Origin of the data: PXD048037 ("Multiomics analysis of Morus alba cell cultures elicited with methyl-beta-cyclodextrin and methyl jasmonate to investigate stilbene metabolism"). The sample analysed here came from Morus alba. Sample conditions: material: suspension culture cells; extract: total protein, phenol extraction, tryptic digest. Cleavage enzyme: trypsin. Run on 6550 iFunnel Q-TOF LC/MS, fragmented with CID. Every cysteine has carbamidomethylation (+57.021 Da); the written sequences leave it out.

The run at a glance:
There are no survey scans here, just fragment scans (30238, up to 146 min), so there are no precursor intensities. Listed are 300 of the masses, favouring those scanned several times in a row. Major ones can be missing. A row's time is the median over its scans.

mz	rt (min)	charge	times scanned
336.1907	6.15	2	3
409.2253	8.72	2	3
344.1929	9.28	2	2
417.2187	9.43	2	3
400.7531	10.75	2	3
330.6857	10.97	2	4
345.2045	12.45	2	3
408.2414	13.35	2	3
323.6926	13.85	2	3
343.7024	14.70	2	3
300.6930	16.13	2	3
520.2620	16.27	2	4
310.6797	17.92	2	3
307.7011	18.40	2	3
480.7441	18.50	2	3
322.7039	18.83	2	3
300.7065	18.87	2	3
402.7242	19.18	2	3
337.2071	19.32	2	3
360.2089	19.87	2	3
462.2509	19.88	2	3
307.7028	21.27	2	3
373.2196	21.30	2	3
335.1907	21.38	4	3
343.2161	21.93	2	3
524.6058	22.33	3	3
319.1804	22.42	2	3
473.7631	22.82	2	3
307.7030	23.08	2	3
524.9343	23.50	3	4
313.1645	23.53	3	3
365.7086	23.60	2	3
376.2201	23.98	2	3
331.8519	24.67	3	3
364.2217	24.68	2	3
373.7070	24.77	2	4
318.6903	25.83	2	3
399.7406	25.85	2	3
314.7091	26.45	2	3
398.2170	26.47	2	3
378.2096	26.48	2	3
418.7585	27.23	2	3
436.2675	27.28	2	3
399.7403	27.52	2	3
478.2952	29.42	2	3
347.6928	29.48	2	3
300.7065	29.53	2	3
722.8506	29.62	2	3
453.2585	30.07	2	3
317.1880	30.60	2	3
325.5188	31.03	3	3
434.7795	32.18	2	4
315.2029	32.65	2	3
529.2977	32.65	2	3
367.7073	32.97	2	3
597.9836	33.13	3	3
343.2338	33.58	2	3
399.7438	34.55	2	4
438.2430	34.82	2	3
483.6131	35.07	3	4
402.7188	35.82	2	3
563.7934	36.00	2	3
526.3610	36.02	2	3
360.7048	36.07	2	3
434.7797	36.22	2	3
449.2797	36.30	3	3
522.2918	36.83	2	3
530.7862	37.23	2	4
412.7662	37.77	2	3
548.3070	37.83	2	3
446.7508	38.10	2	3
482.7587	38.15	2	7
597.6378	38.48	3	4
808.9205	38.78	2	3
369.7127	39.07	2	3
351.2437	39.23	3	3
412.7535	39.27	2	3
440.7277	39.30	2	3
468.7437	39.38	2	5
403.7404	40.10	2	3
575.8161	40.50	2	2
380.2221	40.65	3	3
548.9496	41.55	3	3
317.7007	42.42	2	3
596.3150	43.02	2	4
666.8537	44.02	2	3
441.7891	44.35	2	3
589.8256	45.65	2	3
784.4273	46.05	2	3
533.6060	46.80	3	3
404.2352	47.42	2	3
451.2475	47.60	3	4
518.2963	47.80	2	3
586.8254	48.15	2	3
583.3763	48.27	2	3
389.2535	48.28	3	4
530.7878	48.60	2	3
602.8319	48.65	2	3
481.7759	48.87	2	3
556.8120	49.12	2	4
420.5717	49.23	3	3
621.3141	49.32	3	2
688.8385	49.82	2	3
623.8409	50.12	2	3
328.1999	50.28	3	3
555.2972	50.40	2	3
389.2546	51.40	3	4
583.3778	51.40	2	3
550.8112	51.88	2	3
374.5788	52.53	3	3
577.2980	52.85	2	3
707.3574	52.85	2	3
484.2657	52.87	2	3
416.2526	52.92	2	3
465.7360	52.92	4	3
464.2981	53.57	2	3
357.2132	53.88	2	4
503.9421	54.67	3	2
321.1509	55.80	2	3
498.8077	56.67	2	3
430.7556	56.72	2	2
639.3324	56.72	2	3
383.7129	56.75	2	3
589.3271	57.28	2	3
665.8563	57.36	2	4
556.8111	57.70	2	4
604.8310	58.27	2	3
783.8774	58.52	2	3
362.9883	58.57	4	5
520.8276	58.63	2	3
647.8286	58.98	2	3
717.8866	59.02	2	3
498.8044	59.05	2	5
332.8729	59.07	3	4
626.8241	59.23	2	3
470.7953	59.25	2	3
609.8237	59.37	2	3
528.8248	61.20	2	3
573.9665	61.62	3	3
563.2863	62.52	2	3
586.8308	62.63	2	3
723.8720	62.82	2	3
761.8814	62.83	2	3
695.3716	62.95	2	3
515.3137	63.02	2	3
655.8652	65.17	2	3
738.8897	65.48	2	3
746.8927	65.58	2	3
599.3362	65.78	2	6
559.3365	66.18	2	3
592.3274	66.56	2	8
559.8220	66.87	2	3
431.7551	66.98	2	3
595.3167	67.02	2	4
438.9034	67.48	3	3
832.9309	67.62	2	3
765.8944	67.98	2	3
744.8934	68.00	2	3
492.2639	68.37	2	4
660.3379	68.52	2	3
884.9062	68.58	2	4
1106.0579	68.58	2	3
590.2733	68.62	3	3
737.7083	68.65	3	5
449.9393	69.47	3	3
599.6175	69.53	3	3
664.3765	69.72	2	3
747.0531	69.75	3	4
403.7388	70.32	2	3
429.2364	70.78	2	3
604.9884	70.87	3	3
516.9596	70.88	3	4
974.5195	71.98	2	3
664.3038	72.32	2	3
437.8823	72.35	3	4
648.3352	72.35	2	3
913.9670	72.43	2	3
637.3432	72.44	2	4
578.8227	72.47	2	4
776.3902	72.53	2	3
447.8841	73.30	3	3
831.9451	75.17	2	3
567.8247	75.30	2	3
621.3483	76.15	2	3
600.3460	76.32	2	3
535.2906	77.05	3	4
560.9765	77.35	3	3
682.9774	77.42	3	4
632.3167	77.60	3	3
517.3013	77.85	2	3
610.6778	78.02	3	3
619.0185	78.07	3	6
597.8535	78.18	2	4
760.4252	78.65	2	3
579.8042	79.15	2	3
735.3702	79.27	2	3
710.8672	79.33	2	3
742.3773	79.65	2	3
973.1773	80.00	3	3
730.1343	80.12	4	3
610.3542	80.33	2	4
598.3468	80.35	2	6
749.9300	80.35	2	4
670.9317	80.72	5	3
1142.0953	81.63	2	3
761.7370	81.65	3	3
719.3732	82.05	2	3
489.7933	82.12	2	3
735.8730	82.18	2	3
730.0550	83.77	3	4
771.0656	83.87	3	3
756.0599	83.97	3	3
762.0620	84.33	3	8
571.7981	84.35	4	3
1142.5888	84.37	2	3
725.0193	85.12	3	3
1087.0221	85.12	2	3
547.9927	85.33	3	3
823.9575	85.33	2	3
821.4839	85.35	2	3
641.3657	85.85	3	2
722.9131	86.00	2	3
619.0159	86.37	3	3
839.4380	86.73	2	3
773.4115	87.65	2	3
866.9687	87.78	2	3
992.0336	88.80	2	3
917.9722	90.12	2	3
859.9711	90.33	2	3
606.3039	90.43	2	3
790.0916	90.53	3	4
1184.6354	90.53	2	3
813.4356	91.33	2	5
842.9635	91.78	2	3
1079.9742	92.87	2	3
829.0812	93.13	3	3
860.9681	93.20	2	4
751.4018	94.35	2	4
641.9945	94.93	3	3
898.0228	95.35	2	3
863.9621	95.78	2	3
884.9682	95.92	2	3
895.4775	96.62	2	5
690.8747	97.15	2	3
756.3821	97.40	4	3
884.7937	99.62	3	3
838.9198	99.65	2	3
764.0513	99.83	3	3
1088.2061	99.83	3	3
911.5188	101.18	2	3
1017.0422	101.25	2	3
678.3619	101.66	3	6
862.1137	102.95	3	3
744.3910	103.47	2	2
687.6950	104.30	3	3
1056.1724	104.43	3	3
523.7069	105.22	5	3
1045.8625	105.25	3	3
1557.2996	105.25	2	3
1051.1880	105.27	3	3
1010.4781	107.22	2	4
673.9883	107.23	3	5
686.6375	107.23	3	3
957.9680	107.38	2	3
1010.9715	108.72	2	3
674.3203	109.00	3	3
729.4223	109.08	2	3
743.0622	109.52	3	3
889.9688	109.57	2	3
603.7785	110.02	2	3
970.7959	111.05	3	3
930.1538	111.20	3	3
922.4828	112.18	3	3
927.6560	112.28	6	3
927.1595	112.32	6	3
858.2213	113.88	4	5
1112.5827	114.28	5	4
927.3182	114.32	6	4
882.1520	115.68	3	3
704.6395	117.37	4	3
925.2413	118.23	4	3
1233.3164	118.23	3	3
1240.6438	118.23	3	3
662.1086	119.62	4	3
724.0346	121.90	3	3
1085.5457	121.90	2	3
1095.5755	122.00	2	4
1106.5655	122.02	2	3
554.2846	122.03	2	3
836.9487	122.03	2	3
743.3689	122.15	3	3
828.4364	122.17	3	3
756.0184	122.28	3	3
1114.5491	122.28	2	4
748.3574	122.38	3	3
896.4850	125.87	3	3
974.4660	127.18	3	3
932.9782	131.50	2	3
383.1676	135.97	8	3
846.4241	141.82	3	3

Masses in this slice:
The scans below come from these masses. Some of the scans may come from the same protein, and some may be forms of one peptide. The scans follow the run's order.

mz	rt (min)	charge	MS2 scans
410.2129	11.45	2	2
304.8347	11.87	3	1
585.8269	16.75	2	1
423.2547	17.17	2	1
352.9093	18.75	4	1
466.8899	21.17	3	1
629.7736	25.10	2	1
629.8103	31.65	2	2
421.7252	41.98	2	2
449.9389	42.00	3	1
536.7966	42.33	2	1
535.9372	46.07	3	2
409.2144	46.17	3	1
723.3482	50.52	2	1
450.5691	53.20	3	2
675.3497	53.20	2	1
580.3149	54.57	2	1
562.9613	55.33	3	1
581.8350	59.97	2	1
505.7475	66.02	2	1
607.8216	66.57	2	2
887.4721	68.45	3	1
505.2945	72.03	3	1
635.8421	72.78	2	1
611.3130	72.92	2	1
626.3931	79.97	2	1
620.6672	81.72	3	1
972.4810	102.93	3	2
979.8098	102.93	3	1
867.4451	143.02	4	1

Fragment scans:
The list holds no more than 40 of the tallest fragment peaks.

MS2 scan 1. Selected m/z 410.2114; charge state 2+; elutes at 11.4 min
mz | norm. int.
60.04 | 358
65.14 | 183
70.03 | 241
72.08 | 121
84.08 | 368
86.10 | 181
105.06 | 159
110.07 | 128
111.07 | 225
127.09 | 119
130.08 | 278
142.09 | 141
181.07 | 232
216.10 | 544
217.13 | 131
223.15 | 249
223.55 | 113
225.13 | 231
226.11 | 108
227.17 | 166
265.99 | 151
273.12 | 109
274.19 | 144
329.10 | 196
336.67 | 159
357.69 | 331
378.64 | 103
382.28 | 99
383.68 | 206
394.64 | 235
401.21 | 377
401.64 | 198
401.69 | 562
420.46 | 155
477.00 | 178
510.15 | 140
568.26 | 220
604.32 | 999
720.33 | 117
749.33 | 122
Peak annotations: a1 60.04; Imm-V 72.08; Imm-L/I 86.10; b2 216.10; b3 273.12; y2 274.19; parent-H2O++ 401.21; parent-NH3++ 401.69; y5 604.32
Proposed sequence: SQGCIVR [possible]
Source protein: Hexosyltransferase (L484_026162, W9RGD4, Morus notabilis), if the peptide is right

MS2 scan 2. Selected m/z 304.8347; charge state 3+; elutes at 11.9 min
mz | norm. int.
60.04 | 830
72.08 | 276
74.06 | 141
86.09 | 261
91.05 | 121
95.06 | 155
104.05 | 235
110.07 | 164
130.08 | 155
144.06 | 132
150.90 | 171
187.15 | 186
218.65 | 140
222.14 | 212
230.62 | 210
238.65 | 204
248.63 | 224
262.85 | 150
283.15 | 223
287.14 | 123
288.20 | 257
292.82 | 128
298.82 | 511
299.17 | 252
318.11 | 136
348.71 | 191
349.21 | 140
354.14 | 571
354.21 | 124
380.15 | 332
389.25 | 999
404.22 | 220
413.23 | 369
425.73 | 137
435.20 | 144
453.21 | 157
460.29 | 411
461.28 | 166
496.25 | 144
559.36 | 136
Peak annotations: a1 60.04; Imm-V 72.08; Imm-L/I 86.09; Imm-H 110.07; y2 288.20; y6++ 348.71; b3 354.14; y3 389.25; y7-H2O++ 404.22; y7++ 413.23; b4-H2O 435.20; b4 453.21; y4 460.29; y5 559.36
Proposed sequence: SEHVATLR [confident]
Source protein: Protein SEC13-like protein (L484_026263, W9R6B1, Morus notabilis)

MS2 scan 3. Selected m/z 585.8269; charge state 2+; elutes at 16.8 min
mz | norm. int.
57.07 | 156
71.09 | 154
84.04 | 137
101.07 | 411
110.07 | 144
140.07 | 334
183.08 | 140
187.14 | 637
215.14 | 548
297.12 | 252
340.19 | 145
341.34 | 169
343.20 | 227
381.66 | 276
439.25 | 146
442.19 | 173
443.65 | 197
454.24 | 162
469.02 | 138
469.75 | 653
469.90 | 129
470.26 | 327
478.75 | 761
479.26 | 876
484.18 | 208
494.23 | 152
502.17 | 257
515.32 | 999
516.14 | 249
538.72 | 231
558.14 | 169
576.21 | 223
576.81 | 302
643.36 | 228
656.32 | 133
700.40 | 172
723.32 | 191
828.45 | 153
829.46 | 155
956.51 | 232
Peak annotations: Imm-Q-NH3 84.04; a2 187.14; b2 215.14; b3 343.20; y9-H2O++ 469.75; y9-NH3++ 470.26; y9++ 478.75; y5 515.32; parent-H2O++ 576.81; y7 700.40; y8 828.45; y9 956.51
Proposed sequence: TIQQGQPATVK [unlikely]
Source protein: Proteasome subunit beta (L484_019878, W9S9W3, Morus notabilis), if the peptide is right

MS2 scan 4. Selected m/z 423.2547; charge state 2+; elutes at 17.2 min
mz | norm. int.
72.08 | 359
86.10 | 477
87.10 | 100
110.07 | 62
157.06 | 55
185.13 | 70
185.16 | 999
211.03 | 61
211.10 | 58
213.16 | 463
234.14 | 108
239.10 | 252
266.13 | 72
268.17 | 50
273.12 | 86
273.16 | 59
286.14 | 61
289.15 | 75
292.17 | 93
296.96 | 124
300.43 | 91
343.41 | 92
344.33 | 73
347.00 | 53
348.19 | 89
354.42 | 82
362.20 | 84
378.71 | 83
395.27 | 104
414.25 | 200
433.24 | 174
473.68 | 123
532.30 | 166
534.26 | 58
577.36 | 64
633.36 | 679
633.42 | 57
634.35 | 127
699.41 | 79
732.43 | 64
Peak annotations: Imm-V 72.08; Imm-L/I 86.10; a2 185.16; b2 213.16; y2 234.14; y3 362.20; b4-H2O 395.27; parent-H2O++ 414.25; y4 433.24; y5 532.30; y6 633.36; b7 699.41; y7 732.43
Proposed sequence: LVTVAQSK [probable]
Source protein: Actin cytoskeleton-regulatory complex protein PAN1 (L484_013717, W9QLD4, Morus notabilis)

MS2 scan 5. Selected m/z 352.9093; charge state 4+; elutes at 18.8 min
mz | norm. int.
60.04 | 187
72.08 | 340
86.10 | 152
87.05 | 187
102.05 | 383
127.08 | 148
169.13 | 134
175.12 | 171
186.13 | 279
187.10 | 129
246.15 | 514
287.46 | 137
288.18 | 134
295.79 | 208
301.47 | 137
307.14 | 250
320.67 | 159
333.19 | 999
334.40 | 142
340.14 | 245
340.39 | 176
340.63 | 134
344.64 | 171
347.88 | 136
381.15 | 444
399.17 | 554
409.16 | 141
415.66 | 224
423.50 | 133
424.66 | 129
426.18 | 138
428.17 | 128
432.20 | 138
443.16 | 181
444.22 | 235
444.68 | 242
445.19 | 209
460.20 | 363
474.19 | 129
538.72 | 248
Peak annotations: Imm-S 60.04; Imm-V 72.08; Imm-L/I 86.10; a1 87.05; Imm-E 102.05; y1 175.12; a2 186.13; y2 246.15; y3 333.19; b7++ 381.15; y11+++ 399.17; b8-H2O++ 415.66; b8++ 424.66; y12+++ 432.20; y4-H2O 444.22; y8++ 444.68; b9++ 474.19; b10++ 538.72
Proposed sequence: NVIHGSDSVESAR plus a calcium ion in place of two protons (+37.947 Da), site not determined [probable]
Source protein: Nucleoside diphosphate kinase (L484_001634, W9SL33, Morus notabilis)

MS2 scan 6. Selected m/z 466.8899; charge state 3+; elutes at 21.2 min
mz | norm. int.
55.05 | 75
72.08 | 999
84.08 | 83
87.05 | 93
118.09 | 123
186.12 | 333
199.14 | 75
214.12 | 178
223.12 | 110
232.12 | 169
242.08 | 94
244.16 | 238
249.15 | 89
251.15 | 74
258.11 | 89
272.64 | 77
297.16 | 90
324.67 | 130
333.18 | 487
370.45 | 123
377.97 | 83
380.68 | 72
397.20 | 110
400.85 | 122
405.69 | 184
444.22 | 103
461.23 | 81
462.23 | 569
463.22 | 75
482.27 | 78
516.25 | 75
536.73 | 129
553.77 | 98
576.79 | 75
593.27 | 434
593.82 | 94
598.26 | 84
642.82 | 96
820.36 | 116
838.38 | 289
Peak annotations: Imm-V 72.08; a2 186.12; b2 214.12; int(IH) 251.15; y5-NH3++ 272.64; y3 333.18; y4-H2O 444.22; y4 462.23; y10++ 536.73; y11++ 593.27; y12++ 642.82; b8-H2O 820.36; b8 838.38
Proposed sequence: NVIHGSDS(fo)VESAR [possible]; NVIHGS(fo)DSVESAR [possible]
Source protein: Nucleoside diphosphate kinase (L484_001634, W9SL33, Morus notabilis)

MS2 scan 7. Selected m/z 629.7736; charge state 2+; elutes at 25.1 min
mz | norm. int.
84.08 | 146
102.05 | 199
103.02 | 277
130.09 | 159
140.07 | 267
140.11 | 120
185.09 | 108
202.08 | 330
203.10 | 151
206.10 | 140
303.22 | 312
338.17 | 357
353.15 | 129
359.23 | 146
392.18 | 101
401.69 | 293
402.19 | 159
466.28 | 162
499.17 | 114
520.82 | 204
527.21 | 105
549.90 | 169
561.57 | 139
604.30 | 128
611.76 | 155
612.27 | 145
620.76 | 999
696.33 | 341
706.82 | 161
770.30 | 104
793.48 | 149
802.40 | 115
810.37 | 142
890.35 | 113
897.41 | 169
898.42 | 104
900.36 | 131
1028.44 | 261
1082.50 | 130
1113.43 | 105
Peak annotations: Imm-K-NH3 84.08; a1 102.05; y1-NH3 130.09; a2 203.10; y2 303.22; y3 466.28; parent-H2O++ 620.76; y5 696.33; y6 810.37; y7 897.41; y8 1028.44
Proposed sequence: ETMSNDDYRK [confident]
Source protein: NADP-dependent oxidoreductase domain-containing protein (L484_022319, W9QJ44, Morus notabilis)

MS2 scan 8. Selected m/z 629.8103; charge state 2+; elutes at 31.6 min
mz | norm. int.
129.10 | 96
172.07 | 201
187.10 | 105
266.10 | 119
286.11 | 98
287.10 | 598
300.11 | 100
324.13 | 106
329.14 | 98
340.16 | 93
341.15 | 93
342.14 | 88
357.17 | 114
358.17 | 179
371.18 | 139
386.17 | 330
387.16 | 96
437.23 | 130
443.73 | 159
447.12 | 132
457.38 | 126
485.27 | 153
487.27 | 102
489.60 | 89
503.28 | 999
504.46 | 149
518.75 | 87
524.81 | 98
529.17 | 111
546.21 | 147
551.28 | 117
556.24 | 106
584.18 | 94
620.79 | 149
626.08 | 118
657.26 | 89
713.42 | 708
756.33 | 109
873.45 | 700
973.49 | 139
Peak annotations: y1-H2O 129.10; b2 172.07; b3 287.10; int(NDV) 329.14; a4 358.17; int(CPI) 371.18; b4 386.17; y8++ 437.23; y5-H2O 485.27; y5 503.28; b5-NH3 529.17; parent-H2O++ 620.79; y7 713.42; b7 756.33; y8 873.45
Proposed sequence: GNDVCPIPGTTK [probable]
Source protein: NADP-dependent oxidoreductase domain-containing protein (L484_022319, W9QJ44, Morus notabilis)

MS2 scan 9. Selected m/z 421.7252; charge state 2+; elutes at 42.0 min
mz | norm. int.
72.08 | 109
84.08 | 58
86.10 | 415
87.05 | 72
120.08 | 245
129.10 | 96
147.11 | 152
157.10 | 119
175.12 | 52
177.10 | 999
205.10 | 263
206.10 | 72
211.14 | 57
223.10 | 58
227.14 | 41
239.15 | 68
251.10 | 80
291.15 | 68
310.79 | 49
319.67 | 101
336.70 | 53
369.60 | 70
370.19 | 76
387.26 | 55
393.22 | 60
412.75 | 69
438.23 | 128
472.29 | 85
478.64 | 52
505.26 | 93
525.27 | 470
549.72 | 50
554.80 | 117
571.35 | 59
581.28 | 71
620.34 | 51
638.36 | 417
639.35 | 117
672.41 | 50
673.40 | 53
Peak annotations: Imm-L/I 86.10; Imm-F 120.08; y1-H2O 129.10; y1 147.11; a2 177.10; b2 205.10; int(SY) 251.10; y7++ 393.22; y4 438.23; y5 525.27; y6-H2O 620.34; y6 638.36
Proposed sequence: GFLSYGAK [confident]
Source protein: NADP-dependent oxidoreductase domain-containing protein (L484_022319, W9QJ44, Morus notabilis)

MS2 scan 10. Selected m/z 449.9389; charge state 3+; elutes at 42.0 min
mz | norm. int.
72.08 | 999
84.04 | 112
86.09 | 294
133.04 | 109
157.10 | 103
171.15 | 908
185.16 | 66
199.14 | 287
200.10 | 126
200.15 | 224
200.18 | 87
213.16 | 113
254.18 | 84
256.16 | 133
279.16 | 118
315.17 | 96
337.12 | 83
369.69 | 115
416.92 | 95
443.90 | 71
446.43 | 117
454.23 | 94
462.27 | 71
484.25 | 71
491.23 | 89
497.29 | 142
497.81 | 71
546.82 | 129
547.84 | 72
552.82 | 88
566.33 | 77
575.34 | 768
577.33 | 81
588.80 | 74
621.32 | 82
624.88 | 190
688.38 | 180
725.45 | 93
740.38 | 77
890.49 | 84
Peak annotations: Imm-V 72.08; Imm-Q-NH3 84.04; Imm-L/I 86.09; int(VG) 157.10; a2 171.15; int(VL-CO) 185.16; b2 199.14; int(AQ) 200.10; int(VL) 213.16; b3 256.16; y12+++ 416.92; y9++ 497.29; y10++ 546.82; y11++ 575.34; y12++ 624.88
Proposed sequence: VVGVAQQHGVLLK [probable]
Source protein: hydroxyacylglutathione hydrolase (L484_017117, W9S1P9, Morus notabilis)

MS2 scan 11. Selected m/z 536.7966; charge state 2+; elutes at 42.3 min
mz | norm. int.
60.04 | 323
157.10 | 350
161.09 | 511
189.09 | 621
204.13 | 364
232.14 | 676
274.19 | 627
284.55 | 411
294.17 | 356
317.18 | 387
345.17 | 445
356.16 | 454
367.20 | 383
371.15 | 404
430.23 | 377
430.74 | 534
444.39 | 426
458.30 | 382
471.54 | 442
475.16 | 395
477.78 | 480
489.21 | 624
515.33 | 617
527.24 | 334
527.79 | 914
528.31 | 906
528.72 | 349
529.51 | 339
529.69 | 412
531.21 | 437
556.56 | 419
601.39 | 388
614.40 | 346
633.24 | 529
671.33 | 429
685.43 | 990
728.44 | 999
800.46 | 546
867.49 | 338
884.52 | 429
Peak annotations: Imm-S 60.04; y4 515.33; parent-H2O++ 527.79; b8 671.33; y6 685.43; y7 800.46
Proposed sequence: GGSADGILQVR [probable]
Source protein: a variant or close relative of Actin cytoskeleton-regulatory complex protein PAN1 (L484_013717, W9QLD4, Morus notabilis)

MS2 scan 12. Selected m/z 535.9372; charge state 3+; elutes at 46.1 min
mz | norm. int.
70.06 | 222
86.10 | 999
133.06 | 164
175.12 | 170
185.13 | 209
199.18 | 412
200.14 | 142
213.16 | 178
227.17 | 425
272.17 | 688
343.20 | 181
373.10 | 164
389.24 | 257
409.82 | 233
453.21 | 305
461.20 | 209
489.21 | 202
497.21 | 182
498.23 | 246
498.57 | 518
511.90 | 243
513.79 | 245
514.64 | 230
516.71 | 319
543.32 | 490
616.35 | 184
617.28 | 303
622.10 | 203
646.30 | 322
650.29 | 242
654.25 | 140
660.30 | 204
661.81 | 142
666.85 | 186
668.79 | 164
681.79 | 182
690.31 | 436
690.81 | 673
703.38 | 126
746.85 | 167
Peak annotations: Imm-P 70.06; Imm-L/I 86.10; y1 175.12; a2 199.18; b2 227.17; y5++ 272.17; int(IGAT) 343.20; y9-H2O++ 461.20; y15+++ 498.23; y5 543.32; y12-H2O++ 617.28; y13++ 661.81; y14-NH3++ 681.79; y14++ 690.31; y15++ 746.85
Proposed sequence: IIGATNPAESAPGTIR + a calcium ion in place of two protons (+37.947 Da) (site open) [possible]
Source protein: Nucleoside diphosphate kinase (L484_001634, W9SL33, Morus notabilis), if the peptide is right

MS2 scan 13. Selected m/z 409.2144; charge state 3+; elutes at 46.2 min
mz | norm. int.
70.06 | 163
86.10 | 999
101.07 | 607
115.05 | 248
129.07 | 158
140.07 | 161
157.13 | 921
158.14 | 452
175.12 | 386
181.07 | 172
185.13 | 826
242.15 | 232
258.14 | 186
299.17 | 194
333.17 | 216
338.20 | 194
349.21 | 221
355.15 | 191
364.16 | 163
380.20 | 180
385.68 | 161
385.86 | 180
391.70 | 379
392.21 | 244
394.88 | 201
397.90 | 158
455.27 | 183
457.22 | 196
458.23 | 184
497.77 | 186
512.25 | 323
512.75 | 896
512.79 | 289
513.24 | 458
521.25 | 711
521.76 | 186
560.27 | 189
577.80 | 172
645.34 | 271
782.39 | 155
Peak annotations: Imm-L/I 86.10; Imm-Q 101.07; a2 157.13; y1 175.12; b2 185.13; int(LQ) 242.15; y6++ 391.70; y7++ 457.22; y8-NH3++ 512.75; y8++ 521.25; y9++ 577.80; y5 645.34; y6 782.39
Proposed sequence: ALQMHNGWIR [confident]
Source protein: Protein SEC13-like protein (L484_026263, W9R6B1, Morus notabilis)

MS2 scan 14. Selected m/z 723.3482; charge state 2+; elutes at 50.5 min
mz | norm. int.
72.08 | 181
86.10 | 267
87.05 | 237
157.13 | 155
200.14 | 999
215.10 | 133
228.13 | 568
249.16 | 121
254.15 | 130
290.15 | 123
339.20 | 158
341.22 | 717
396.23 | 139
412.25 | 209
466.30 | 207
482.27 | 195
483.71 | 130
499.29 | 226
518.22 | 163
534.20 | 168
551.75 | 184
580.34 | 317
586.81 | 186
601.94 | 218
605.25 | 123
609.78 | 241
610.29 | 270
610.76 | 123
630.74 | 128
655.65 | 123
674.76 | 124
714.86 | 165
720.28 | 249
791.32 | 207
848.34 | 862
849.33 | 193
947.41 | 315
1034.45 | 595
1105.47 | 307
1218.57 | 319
Peak annotations: Imm-V 72.08; Imm-L/I 86.10; a2 200.14; b2 228.13; y2 290.15; b3 341.22; b4 412.25; b5 499.29; y4 534.20; b6-H2O 580.34; y5 605.25; y12++ 609.78; y6 720.28; y7 791.32; y8 848.34; y9 947.41; y10 1034.45; y11 1105.47; y12 1218.57
Proposed sequence: NILASVGADADEDR [confident]
Source protein: 60S acidic ribosomal protein P2-4 (L484_013777, W9QSW8, Morus notabilis)

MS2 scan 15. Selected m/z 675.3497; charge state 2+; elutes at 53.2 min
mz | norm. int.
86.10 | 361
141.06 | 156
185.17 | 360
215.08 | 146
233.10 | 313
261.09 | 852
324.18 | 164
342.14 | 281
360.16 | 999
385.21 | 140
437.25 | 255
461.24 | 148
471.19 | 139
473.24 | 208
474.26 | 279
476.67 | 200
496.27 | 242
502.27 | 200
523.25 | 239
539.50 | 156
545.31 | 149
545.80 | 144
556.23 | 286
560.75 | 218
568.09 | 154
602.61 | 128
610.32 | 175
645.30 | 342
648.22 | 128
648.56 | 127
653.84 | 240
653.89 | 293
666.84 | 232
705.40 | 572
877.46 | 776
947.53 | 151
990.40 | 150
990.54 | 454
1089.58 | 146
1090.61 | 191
Peak annotations: Imm-L/I 86.10; a2 233.10; b2 261.09; b3-H2O 342.14; b3 360.16; int(VIGD) 385.21; y3 437.25; b4 473.24; y9++ 545.31; b6 645.30; parent-NH3++ 666.84; y5 705.40; y7 877.46; y8 990.54; y9 1089.58
Proposed sequence: MEVIGDPK(carb)YVR [probable]
Source protein: NADP-dependent oxidoreductase domain-containing protein (L484_022319, W9QJ44, Morus notabilis)

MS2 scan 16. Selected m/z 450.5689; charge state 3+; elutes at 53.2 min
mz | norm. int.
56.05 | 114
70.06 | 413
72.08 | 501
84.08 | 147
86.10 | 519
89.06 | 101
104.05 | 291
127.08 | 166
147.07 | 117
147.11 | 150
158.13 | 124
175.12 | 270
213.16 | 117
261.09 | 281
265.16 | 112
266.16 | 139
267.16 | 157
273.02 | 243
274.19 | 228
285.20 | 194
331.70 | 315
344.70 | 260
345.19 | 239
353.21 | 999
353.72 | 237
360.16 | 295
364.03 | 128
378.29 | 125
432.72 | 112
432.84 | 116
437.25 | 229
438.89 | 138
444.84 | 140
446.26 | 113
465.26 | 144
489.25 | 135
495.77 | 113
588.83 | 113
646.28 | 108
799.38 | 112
The same neutral mass as scan 15, in a different charge state and at about the same time. Recurring here: scan 15's b2, b3 and y3.
Peak annotations: Imm-P 70.06; Imm-V 72.08; Imm-L/I 86.10; Imm-M 104.05; y1 175.12; int(VI) 213.16; b2 261.09; y2 274.19; y5-NH3++ 344.70; y5++ 353.21; b3 360.16; y3 437.25; y8++ 495.77
Proposed sequence: MEVIGDPK(carb)YVR [probable]
Source protein: NADP-dependent oxidoreductase domain-containing protein (L484_022319, W9QJ44, Morus notabilis)

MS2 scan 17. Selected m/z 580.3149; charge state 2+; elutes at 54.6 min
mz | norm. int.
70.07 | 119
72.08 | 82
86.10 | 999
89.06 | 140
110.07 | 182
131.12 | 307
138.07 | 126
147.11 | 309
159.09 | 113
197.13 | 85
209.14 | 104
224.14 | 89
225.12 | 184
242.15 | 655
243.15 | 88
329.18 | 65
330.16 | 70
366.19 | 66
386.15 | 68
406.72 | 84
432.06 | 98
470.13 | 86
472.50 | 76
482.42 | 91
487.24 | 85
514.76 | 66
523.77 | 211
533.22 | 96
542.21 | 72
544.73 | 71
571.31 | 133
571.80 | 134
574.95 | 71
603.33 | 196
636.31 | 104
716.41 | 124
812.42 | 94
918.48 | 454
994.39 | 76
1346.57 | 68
Peak annotations: Imm-V 72.08; Imm-L/I 86.10; y1 147.11; b2-H2O 224.14; b2-NH3 225.12; b2 242.15; b3 329.18; y9-H2O++ 514.76; y9++ 523.77; parent-H2O++ 571.31; parent-NH3++ 571.80; y5 603.33; y6 716.41; y8 918.48
Proposed sequence: IQSDLDELVK [confident]
Source protein: Actin cytoskeleton-regulatory complex protein PAN1 (L484_013717, W9QLD4, Morus notabilis)

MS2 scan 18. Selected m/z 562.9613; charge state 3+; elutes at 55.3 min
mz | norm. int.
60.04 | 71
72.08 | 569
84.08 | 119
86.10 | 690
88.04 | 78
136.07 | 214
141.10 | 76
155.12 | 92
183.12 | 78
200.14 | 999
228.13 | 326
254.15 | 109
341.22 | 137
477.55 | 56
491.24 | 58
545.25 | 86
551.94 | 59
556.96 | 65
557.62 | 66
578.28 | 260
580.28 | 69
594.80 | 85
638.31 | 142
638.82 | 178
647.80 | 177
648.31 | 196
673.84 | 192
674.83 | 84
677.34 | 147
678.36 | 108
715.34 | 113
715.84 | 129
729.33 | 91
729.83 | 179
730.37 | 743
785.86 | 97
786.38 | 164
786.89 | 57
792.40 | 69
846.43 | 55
Compared with scan 14, the neutral mass is about 241.18 Da heavier. Shared peaks include scan 14's b2 and b3. Moved by the same mass, divided by the ion's charge: scan 14's y5 to 846.43 (y7 here), y12++ to 730.37 (y14++ here).
Peak annotations: Imm-S 60.04; Imm-V 72.08; Imm-K-NH3 84.08; Imm-L/I 86.10; Imm-D 88.04; a2 200.14; b2 228.13; b3 341.22; y10++ 545.25; parent-H2O+++ 556.96; y11++ 594.80; y12++ 638.31; y13++ 673.84; y14++ 730.37; y7 846.43
Proposed sequence: NILASVGADADEDRIK [probable]
Source protein: 60S acidic ribosomal protein P2-4 (L484_013777, W9QSW8, Morus notabilis)

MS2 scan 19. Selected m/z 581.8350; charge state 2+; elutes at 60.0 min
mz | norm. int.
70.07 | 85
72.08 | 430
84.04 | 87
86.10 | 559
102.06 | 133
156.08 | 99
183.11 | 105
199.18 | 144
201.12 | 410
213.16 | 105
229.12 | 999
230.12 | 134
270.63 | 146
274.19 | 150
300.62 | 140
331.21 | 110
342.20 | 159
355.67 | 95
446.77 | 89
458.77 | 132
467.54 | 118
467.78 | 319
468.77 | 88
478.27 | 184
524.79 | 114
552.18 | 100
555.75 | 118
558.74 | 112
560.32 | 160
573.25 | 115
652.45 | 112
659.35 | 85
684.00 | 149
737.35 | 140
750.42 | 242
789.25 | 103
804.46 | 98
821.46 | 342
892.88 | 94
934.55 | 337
Peak annotations: Imm-V 72.08; Imm-E-H2O 84.04; Imm-L/I 86.10; Imm-E 102.06; a2 201.12; b2 229.12; y2 274.19; y3 331.21; b3 342.20; y8-H2O++ 458.77; y8++ 467.78; y4 478.27; y6 750.42; y7 821.46; y8 934.55
Proposed sequence: VELATK(carb)FGVR [probable]
Source protein: NADP-dependent oxidoreductase domain-containing protein (L484_022319, W9QJ44, Morus notabilis)

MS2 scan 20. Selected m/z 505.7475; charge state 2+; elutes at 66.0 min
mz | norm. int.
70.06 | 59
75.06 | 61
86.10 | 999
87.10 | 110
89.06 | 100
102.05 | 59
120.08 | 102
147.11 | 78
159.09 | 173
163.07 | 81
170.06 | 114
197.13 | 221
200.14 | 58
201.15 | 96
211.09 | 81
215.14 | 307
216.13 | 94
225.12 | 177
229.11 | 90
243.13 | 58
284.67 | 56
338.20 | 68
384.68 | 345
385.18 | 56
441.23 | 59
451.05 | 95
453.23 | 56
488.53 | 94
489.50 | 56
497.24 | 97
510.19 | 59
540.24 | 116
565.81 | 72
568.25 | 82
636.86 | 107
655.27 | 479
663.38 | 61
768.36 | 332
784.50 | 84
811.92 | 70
Peak annotations: Imm-L/I 86.10; y1 147.11; a2 215.14; b2-H2O 225.12; b2 243.13; b3-H2O 338.20; y6++ 384.68; y7++ 441.23; b4-H2O 453.23; y4 540.24; b5-H2O 568.25; y5 655.27; y6 768.36
Proposed sequence: EILDDFMK [confident]
Source protein: Trihelix transcription factor GT-3b (L484_016407, W9RYU5, Morus notabilis)

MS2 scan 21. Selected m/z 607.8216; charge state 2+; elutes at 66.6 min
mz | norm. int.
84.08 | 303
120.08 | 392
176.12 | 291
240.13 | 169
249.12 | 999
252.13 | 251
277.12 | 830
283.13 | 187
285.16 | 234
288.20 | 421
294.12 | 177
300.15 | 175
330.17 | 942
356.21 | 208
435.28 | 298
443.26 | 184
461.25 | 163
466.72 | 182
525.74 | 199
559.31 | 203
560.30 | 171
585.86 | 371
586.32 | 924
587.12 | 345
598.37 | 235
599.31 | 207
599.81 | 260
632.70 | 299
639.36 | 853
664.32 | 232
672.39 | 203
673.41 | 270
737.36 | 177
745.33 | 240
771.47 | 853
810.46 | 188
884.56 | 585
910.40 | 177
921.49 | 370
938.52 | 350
Peak annotations: Imm-F 120.08; a2 249.12; b2 277.12; y2 288.20; y3 435.28; y7-NH3++ 461.25; parent-NH3++ 599.31; parent-NH3++ iso1 599.81; y5 639.36; y6 810.46; b7-NH3 910.40; y7-NH3 921.49; y7 938.52
Proposed sequence: FEQK(carb)GFFLR [probable]
Source protein: Nucleoside diphosphate kinase (L484_001634, W9SL33, Morus notabilis)

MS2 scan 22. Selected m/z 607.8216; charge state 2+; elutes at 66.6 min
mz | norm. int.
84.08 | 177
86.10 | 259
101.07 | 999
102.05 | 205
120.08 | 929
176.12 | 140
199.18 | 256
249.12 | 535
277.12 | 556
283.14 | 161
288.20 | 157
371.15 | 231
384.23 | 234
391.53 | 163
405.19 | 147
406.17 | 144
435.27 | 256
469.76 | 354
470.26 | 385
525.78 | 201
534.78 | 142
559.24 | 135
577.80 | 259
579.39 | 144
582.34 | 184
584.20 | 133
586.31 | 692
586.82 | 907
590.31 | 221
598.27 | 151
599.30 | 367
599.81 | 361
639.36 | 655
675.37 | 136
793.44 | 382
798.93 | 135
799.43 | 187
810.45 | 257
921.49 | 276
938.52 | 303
Same precursor as scan 21 and at about the same time. Recurring here: scan 21's b2, y2, y5, y6 and y7.
Peak annotations: Imm-L/I 86.10; Imm-Q 101.07; Imm-E 102.05; Imm-F 120.08; a2 249.12; b2 277.12; y2 288.20; y3 435.27; y7++ 469.76; y7++ iso1 470.26; y8-NH3++ 525.78; b4-NH3 559.24; y4 582.34; parent-NH3++ 599.30; y5 639.36; y6-NH3 793.44; y6 810.45; y7-NH3 921.49; y7 938.52
Proposed sequence: FEQK(carb)GFFLR [probable]
Source protein: Nucleoside diphosphate kinase (L484_001634, W9SL33, Morus notabilis)

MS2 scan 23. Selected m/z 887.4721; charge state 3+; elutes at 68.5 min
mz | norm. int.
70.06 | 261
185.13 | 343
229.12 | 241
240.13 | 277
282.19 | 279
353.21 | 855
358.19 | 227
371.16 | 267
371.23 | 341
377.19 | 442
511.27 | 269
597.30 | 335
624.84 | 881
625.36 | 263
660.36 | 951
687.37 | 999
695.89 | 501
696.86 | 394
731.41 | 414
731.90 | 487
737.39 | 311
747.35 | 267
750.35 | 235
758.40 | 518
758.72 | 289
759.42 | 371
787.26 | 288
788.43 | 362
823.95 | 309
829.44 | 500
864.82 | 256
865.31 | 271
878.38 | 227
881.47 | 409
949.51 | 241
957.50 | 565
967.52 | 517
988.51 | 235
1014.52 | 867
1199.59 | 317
Peak annotations: Imm-P 70.06; b2 185.13; int(AAP) 240.13; b4-H2O 353.21; b4 371.23; y7 687.37; y8 758.40; y9 829.44; parent-H2O+++ 881.47; b12-H2O 949.51; y11 957.50; b12 967.52; y12 1014.52; y15 1199.59
Proposed sequence: LASVPSGGGVAAPLAAAAGGAGGAAAPAAAETK [probable]
Source protein: 60S acidic ribosomal protein P2-4 (L484_013777, W9QSW8, Morus notabilis)

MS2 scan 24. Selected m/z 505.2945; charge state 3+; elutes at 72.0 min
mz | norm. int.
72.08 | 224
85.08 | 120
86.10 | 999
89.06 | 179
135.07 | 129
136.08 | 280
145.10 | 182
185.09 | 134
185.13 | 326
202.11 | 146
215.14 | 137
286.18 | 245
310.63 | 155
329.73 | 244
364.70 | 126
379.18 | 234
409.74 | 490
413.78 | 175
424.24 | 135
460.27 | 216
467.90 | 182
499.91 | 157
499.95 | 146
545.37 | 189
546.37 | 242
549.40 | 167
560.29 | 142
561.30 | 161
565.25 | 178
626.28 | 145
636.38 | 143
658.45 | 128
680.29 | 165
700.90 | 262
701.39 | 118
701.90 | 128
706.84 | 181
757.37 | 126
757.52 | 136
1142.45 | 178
Peak annotations: Imm-V 72.08; Imm-L/I 86.10; a2 215.14; int(LTA) 286.18; y6++ 329.73; y5 545.37; y11++ 636.38; y6 658.45; y12++ 700.90; b6 757.37; y7 757.52
Proposed sequence: LEKEEQVLTAILK [probable]
Source protein: 30S ribosomal protein S9 (L484_002751, W9QBL3, Morus notabilis)

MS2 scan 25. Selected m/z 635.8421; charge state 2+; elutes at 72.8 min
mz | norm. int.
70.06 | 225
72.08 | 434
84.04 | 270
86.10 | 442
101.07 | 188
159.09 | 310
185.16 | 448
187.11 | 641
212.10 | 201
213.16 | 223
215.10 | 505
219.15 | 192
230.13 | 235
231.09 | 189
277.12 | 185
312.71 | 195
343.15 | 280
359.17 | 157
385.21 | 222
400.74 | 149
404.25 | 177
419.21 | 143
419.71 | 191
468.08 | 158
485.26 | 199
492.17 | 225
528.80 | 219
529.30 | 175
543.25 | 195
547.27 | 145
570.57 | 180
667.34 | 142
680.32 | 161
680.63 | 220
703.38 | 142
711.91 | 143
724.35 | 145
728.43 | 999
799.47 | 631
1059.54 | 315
Peak annotations: Imm-P 70.06; Imm-V 72.08; Imm-L/I 86.10; Imm-W 159.09; a2 187.11; int(PN) 212.10; b2 215.10; y4 404.25; y10++ 528.80; b5 543.25; y7 728.43; y8 799.47
Proposed sequence: DVAWAPNLGSLK [probable]
Source protein: Protein SEC13-like protein (L484_026263, W9R6B1, Morus notabilis)

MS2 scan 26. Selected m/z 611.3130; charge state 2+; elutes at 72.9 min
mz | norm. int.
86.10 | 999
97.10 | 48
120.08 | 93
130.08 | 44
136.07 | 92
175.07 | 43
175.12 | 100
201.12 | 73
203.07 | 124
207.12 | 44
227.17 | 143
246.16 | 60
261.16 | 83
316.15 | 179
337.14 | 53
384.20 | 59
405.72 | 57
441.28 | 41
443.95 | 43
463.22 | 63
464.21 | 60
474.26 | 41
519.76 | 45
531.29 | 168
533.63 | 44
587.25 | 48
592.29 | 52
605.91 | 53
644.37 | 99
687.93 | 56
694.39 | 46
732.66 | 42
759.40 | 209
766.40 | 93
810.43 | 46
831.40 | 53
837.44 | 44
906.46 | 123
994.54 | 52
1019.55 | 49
Peak annotations: Imm-L/I 86.10; Imm-F 120.08; a2 175.07; y1 175.12; b2 203.07; y2 246.16; int(LF) 261.16; b3 316.15; b4 463.22; y4 474.26; y5 531.29; y6 644.37; y7 759.40; y8 906.46; y9 1019.55
Proposed sequence: SDLFDIGEVAR [confident]
Source protein: 30S ribosomal protein S9 (L484_002751, W9QBL3, Morus notabilis)

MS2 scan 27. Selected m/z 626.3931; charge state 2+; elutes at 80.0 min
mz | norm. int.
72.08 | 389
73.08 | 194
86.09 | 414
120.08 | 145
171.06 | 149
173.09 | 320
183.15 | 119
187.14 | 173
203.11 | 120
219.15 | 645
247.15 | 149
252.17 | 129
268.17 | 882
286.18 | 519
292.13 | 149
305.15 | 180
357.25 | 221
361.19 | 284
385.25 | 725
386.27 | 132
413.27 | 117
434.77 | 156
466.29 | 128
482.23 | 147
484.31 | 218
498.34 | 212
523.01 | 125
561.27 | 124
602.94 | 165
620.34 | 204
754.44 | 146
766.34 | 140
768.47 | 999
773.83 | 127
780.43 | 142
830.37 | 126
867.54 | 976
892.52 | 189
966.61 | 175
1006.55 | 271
Peak annotations: Imm-V 72.08; Imm-L/I 86.09; b2 173.09; b3-H2O 268.17; b3 286.18; b4 385.25; b5 484.31; y4 498.34; b8 754.44; y7 768.47; b9 867.54; y9 966.61
Proposed sequence: ATLVVGNVLPIR [confident]
Source protein: 60S ribosomal protein L8 (L484_026700, W9T0U7, Morus notabilis)

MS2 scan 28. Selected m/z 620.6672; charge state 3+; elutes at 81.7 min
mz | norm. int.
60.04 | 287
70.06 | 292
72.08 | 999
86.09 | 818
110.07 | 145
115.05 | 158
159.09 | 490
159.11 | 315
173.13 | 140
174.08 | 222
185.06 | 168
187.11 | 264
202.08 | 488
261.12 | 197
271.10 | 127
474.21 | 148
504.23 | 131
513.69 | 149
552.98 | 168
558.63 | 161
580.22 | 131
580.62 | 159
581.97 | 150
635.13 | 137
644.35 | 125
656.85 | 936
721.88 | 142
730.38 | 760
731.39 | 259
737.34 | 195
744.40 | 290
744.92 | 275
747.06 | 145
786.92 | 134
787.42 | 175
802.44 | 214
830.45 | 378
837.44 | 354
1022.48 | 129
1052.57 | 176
Peak annotations: Imm-S 60.04; Imm-V 72.08; Imm-L/I 86.09; Imm-W 159.09; a2 159.11; b2 187.11; y13++ 644.35; y7 731.39; y15++ 744.40; y8 802.44; y16++ 837.44
Proposed sequence: VSWSLTGDVLAVADGNKK [probable]
Source protein: Protein SEC13-like protein (L484_026263, W9R6B1, Morus notabilis)

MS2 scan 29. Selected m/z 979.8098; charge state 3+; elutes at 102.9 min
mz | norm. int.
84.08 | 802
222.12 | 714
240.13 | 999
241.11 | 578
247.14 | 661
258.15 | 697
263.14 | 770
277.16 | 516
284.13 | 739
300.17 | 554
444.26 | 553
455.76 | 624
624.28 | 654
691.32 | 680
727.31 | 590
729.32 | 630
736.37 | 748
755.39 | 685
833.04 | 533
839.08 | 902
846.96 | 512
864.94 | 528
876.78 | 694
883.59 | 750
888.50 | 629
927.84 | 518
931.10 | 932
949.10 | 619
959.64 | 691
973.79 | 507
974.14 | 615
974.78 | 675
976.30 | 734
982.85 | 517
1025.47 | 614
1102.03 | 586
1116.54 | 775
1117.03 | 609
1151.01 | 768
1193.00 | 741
Peak annotations: no ion series assigned
Proposed sequence: unassigned

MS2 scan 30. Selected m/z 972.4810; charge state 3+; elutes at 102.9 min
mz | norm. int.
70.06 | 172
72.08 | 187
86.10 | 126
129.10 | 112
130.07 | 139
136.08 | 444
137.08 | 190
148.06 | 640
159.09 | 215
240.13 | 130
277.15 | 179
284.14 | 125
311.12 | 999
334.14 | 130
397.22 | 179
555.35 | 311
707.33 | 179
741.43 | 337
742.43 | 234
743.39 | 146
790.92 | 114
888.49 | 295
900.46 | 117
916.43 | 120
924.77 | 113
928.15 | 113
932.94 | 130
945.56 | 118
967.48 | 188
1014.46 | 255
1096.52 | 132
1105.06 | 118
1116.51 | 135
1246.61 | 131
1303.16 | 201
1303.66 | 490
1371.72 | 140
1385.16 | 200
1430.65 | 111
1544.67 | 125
Peak annotations: Imm-P 70.06; Imm-V 72.08; Imm-L/I 86.10; Imm-Y 136.08; y1 148.06; Imm-W 159.09; b2-H2O 240.13; int(IY) 277.15; int(PW) 284.14; y2 311.12; b5 555.35; y5 707.33; b6 741.43; b13++ 743.39; b7 888.49; b15++ 900.46; y17++ 1014.46; b19-NH3++ 1096.52; b19++ 1105.06; y9 1116.51; b21++ 1246.61; b22++ 1303.16; b22++ iso1 1303.66; b12 1371.72; y23-H2O++ 1385.16; y11 1430.65; y12 1544.67
Proposed sequence: KEIALWFPEGTVNWQSNAHPWIYE [probable]
Source protein: Nucleoside diphosphate kinase (L484_001634, W9SL33, Morus notabilis)

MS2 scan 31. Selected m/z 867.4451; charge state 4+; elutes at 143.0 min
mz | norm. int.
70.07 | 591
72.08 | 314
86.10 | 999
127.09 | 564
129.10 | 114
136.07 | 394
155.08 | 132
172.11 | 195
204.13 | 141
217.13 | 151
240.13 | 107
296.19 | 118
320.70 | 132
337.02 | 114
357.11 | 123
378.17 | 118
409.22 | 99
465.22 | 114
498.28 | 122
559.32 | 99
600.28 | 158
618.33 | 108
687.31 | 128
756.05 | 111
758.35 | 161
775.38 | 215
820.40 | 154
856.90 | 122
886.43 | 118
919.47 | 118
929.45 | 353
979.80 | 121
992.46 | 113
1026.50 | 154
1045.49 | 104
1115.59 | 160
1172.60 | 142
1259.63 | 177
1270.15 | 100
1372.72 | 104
Peak annotations: Imm-P 70.07; Imm-V 72.08; Imm-L/I 86.10; int(GP-CO) 127.09; y1-H2O 129.10; Imm-Y 136.07; int(GP) 155.08; y2 204.13; int(VDY) 378.17; b8++ 465.22; b5 600.28; y5 618.33; b6 687.31; b7 758.35; y7 820.40; y8 919.47; b8 929.45; b9 1026.50; y10 1115.59; y11 1172.60; y12 1259.63; y13 1372.72
Proposed sequence: HYADLSAK(carb)PFFNGLVDYIISGPVVAMVWEGK [possible]
Source protein: Nucleoside diphosphate kinase (L484_001634, W9SL33, Morus notabilis), if the peptide is right

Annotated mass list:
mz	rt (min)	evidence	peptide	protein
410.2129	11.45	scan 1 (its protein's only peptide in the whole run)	SQGCIVR (uncertain)	Hexosyltransferase (W9RGD4), if the peptide is right (rests on one peptide)
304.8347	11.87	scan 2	SEHVATLR	Protein SEC13-like protein (W9R6B1)
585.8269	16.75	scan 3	TIQQGQPATVK (only a guess)	Proteasome subunit beta (W9S9W3), if the peptide is right
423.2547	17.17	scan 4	LVTVAQSK	Actin cytoskeleton-regulatory complex protein PAN1 (W9QLD4)
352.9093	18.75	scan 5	NVIHGSDSVESAR with a calcium ion in place of two protons (+37.947 Da); the site is not settled	Nucleoside diphosphate kinase (W9SL33)
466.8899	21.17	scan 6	NVIHGSDS(fo)VESAR (site uncertain)	Nucleoside diphosphate kinase (W9SL33)
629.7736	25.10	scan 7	ETMSNDDYRK	NADP-dependent oxidoreductase domain-containing protein (W9QJ44)
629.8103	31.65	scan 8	GNDVCPIPGTTK	NADP-dependent oxidoreductase domain-containing protein (W9QJ44)
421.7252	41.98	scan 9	GFLSYGAK	NADP-dependent oxidoreductase domain-containing protein (W9QJ44)
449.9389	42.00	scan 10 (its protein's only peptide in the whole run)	VVGVAQQHGVLLK	hydroxyacylglutathione hydrolase (W9S1P9) (rests on one peptide)
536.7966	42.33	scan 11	GGSADGILQVR	a variant or close relative of Actin cytoskeleton-regulatory complex protein PAN1 (W9QLD4)
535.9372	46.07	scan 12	IIGATNPAESAPGTIR with a calcium ion in place of two protons (+37.947 Da); the site is not settled (only a guess)	Nucleoside diphosphate kinase (W9SL33), if the peptide is right
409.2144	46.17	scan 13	ALQMHNGWIR	Protein SEC13-like protein (W9R6B1)
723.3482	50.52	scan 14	NILASVGADADEDR	60S acidic ribosomal protein P2-4 (W9QSW8)
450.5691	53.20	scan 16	MEVIGDPK(carb)YVR	NADP-dependent oxidoreductase domain-containing protein (W9QJ44)
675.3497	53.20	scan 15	MEVIGDPK(carb)YVR	NADP-dependent oxidoreductase domain-containing protein (W9QJ44)
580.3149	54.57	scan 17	IQSDLDELVK	Actin cytoskeleton-regulatory complex protein PAN1 (W9QLD4)
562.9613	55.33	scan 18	NILASVGADADEDRIK	60S acidic ribosomal protein P2-4 (W9QSW8)
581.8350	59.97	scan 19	VELATK(carb)FGVR	NADP-dependent oxidoreductase domain-containing protein (W9QJ44)
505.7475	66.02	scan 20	EILDDFMK	Trihelix transcription factor GT-3b (W9RYU5)
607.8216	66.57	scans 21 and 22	FEQK(carb)GFFLR	Nucleoside diphosphate kinase (W9SL33)
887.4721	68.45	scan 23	LASVPSGGGVAAPLAAAAGGAGGAAAPAAAETK	60S acidic ribosomal protein P2-4 (W9QSW8)
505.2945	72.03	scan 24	LEKEEQVLTAILK	30S ribosomal protein S9 (W9QBL3)
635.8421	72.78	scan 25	DVAWAPNLGSLK	Protein SEC13-like protein (W9R6B1)
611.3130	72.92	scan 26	SDLFDIGEVAR	30S ribosomal protein S9 (W9QBL3)
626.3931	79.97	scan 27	ATLVVGNVLPIR	60S ribosomal protein L8 (W9T0U7)
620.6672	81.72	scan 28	VSWSLTGDVLAVADGNKK	Protein SEC13-like protein (W9R6B1)
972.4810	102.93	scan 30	KEIALWFPEGTVNWQSNAHPWIYE	Nucleoside diphosphate kinase (W9SL33)
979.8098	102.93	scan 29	no label	-
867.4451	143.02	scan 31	HYADLSAK(carb)PFFNGLVDYIISGPVVAMVWEGK (only a guess)	Nucleoside diphosphate kinase (W9SL33), if the peptide is right

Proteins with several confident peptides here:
- Scans 2, 13, 25 and 28: 4 peptides of Protein SEC13-like protein (L484_026263, W9R6B1, Morus notabilis). These scans cover residues 100-107, 257-278 and 318-335 of its 355 residues.
- Scans 4, 11 and 17: 3 peptides of Actin cytoskeleton-regulatory complex protein PAN1 (L484_013717, W9QLD4, Morus notabilis) or of its close relatives.
- Scans 5, 6, 21, 22 and 30: 3 peptides of Nucleoside diphosphate kinase (L484_001634, W9SL33, Morus notabilis). These scans cover residues 25-33 and 112-148 of its 148 residues. Scans 12 and 31 may belong here too.
- Scans 7, 8, 9, 15, 16 and 19: 5 peptides of NADP-dependent oxidoreductase domain-containing protein (L484_022319, W9QJ44, Morus notabilis). These scans cover residues 84-93, 100-110, 215-222, 225-234 and 277-288 of its 344 residues.
- Scans 14, 18 and 23: 3 peptides of 60S acidic ribosomal protein P2-4 (L484_013777, W9QSW8, Morus notabilis). These scans cover residues 25-40 and 62-94 of its 115 residues.
- Scans 24 and 26: 2 peptides of 30S ribosomal protein S9 (L484_002751, W9QBL3, Morus notabilis). These scans cover residues 120-130 and 157-169 of its 373 residues.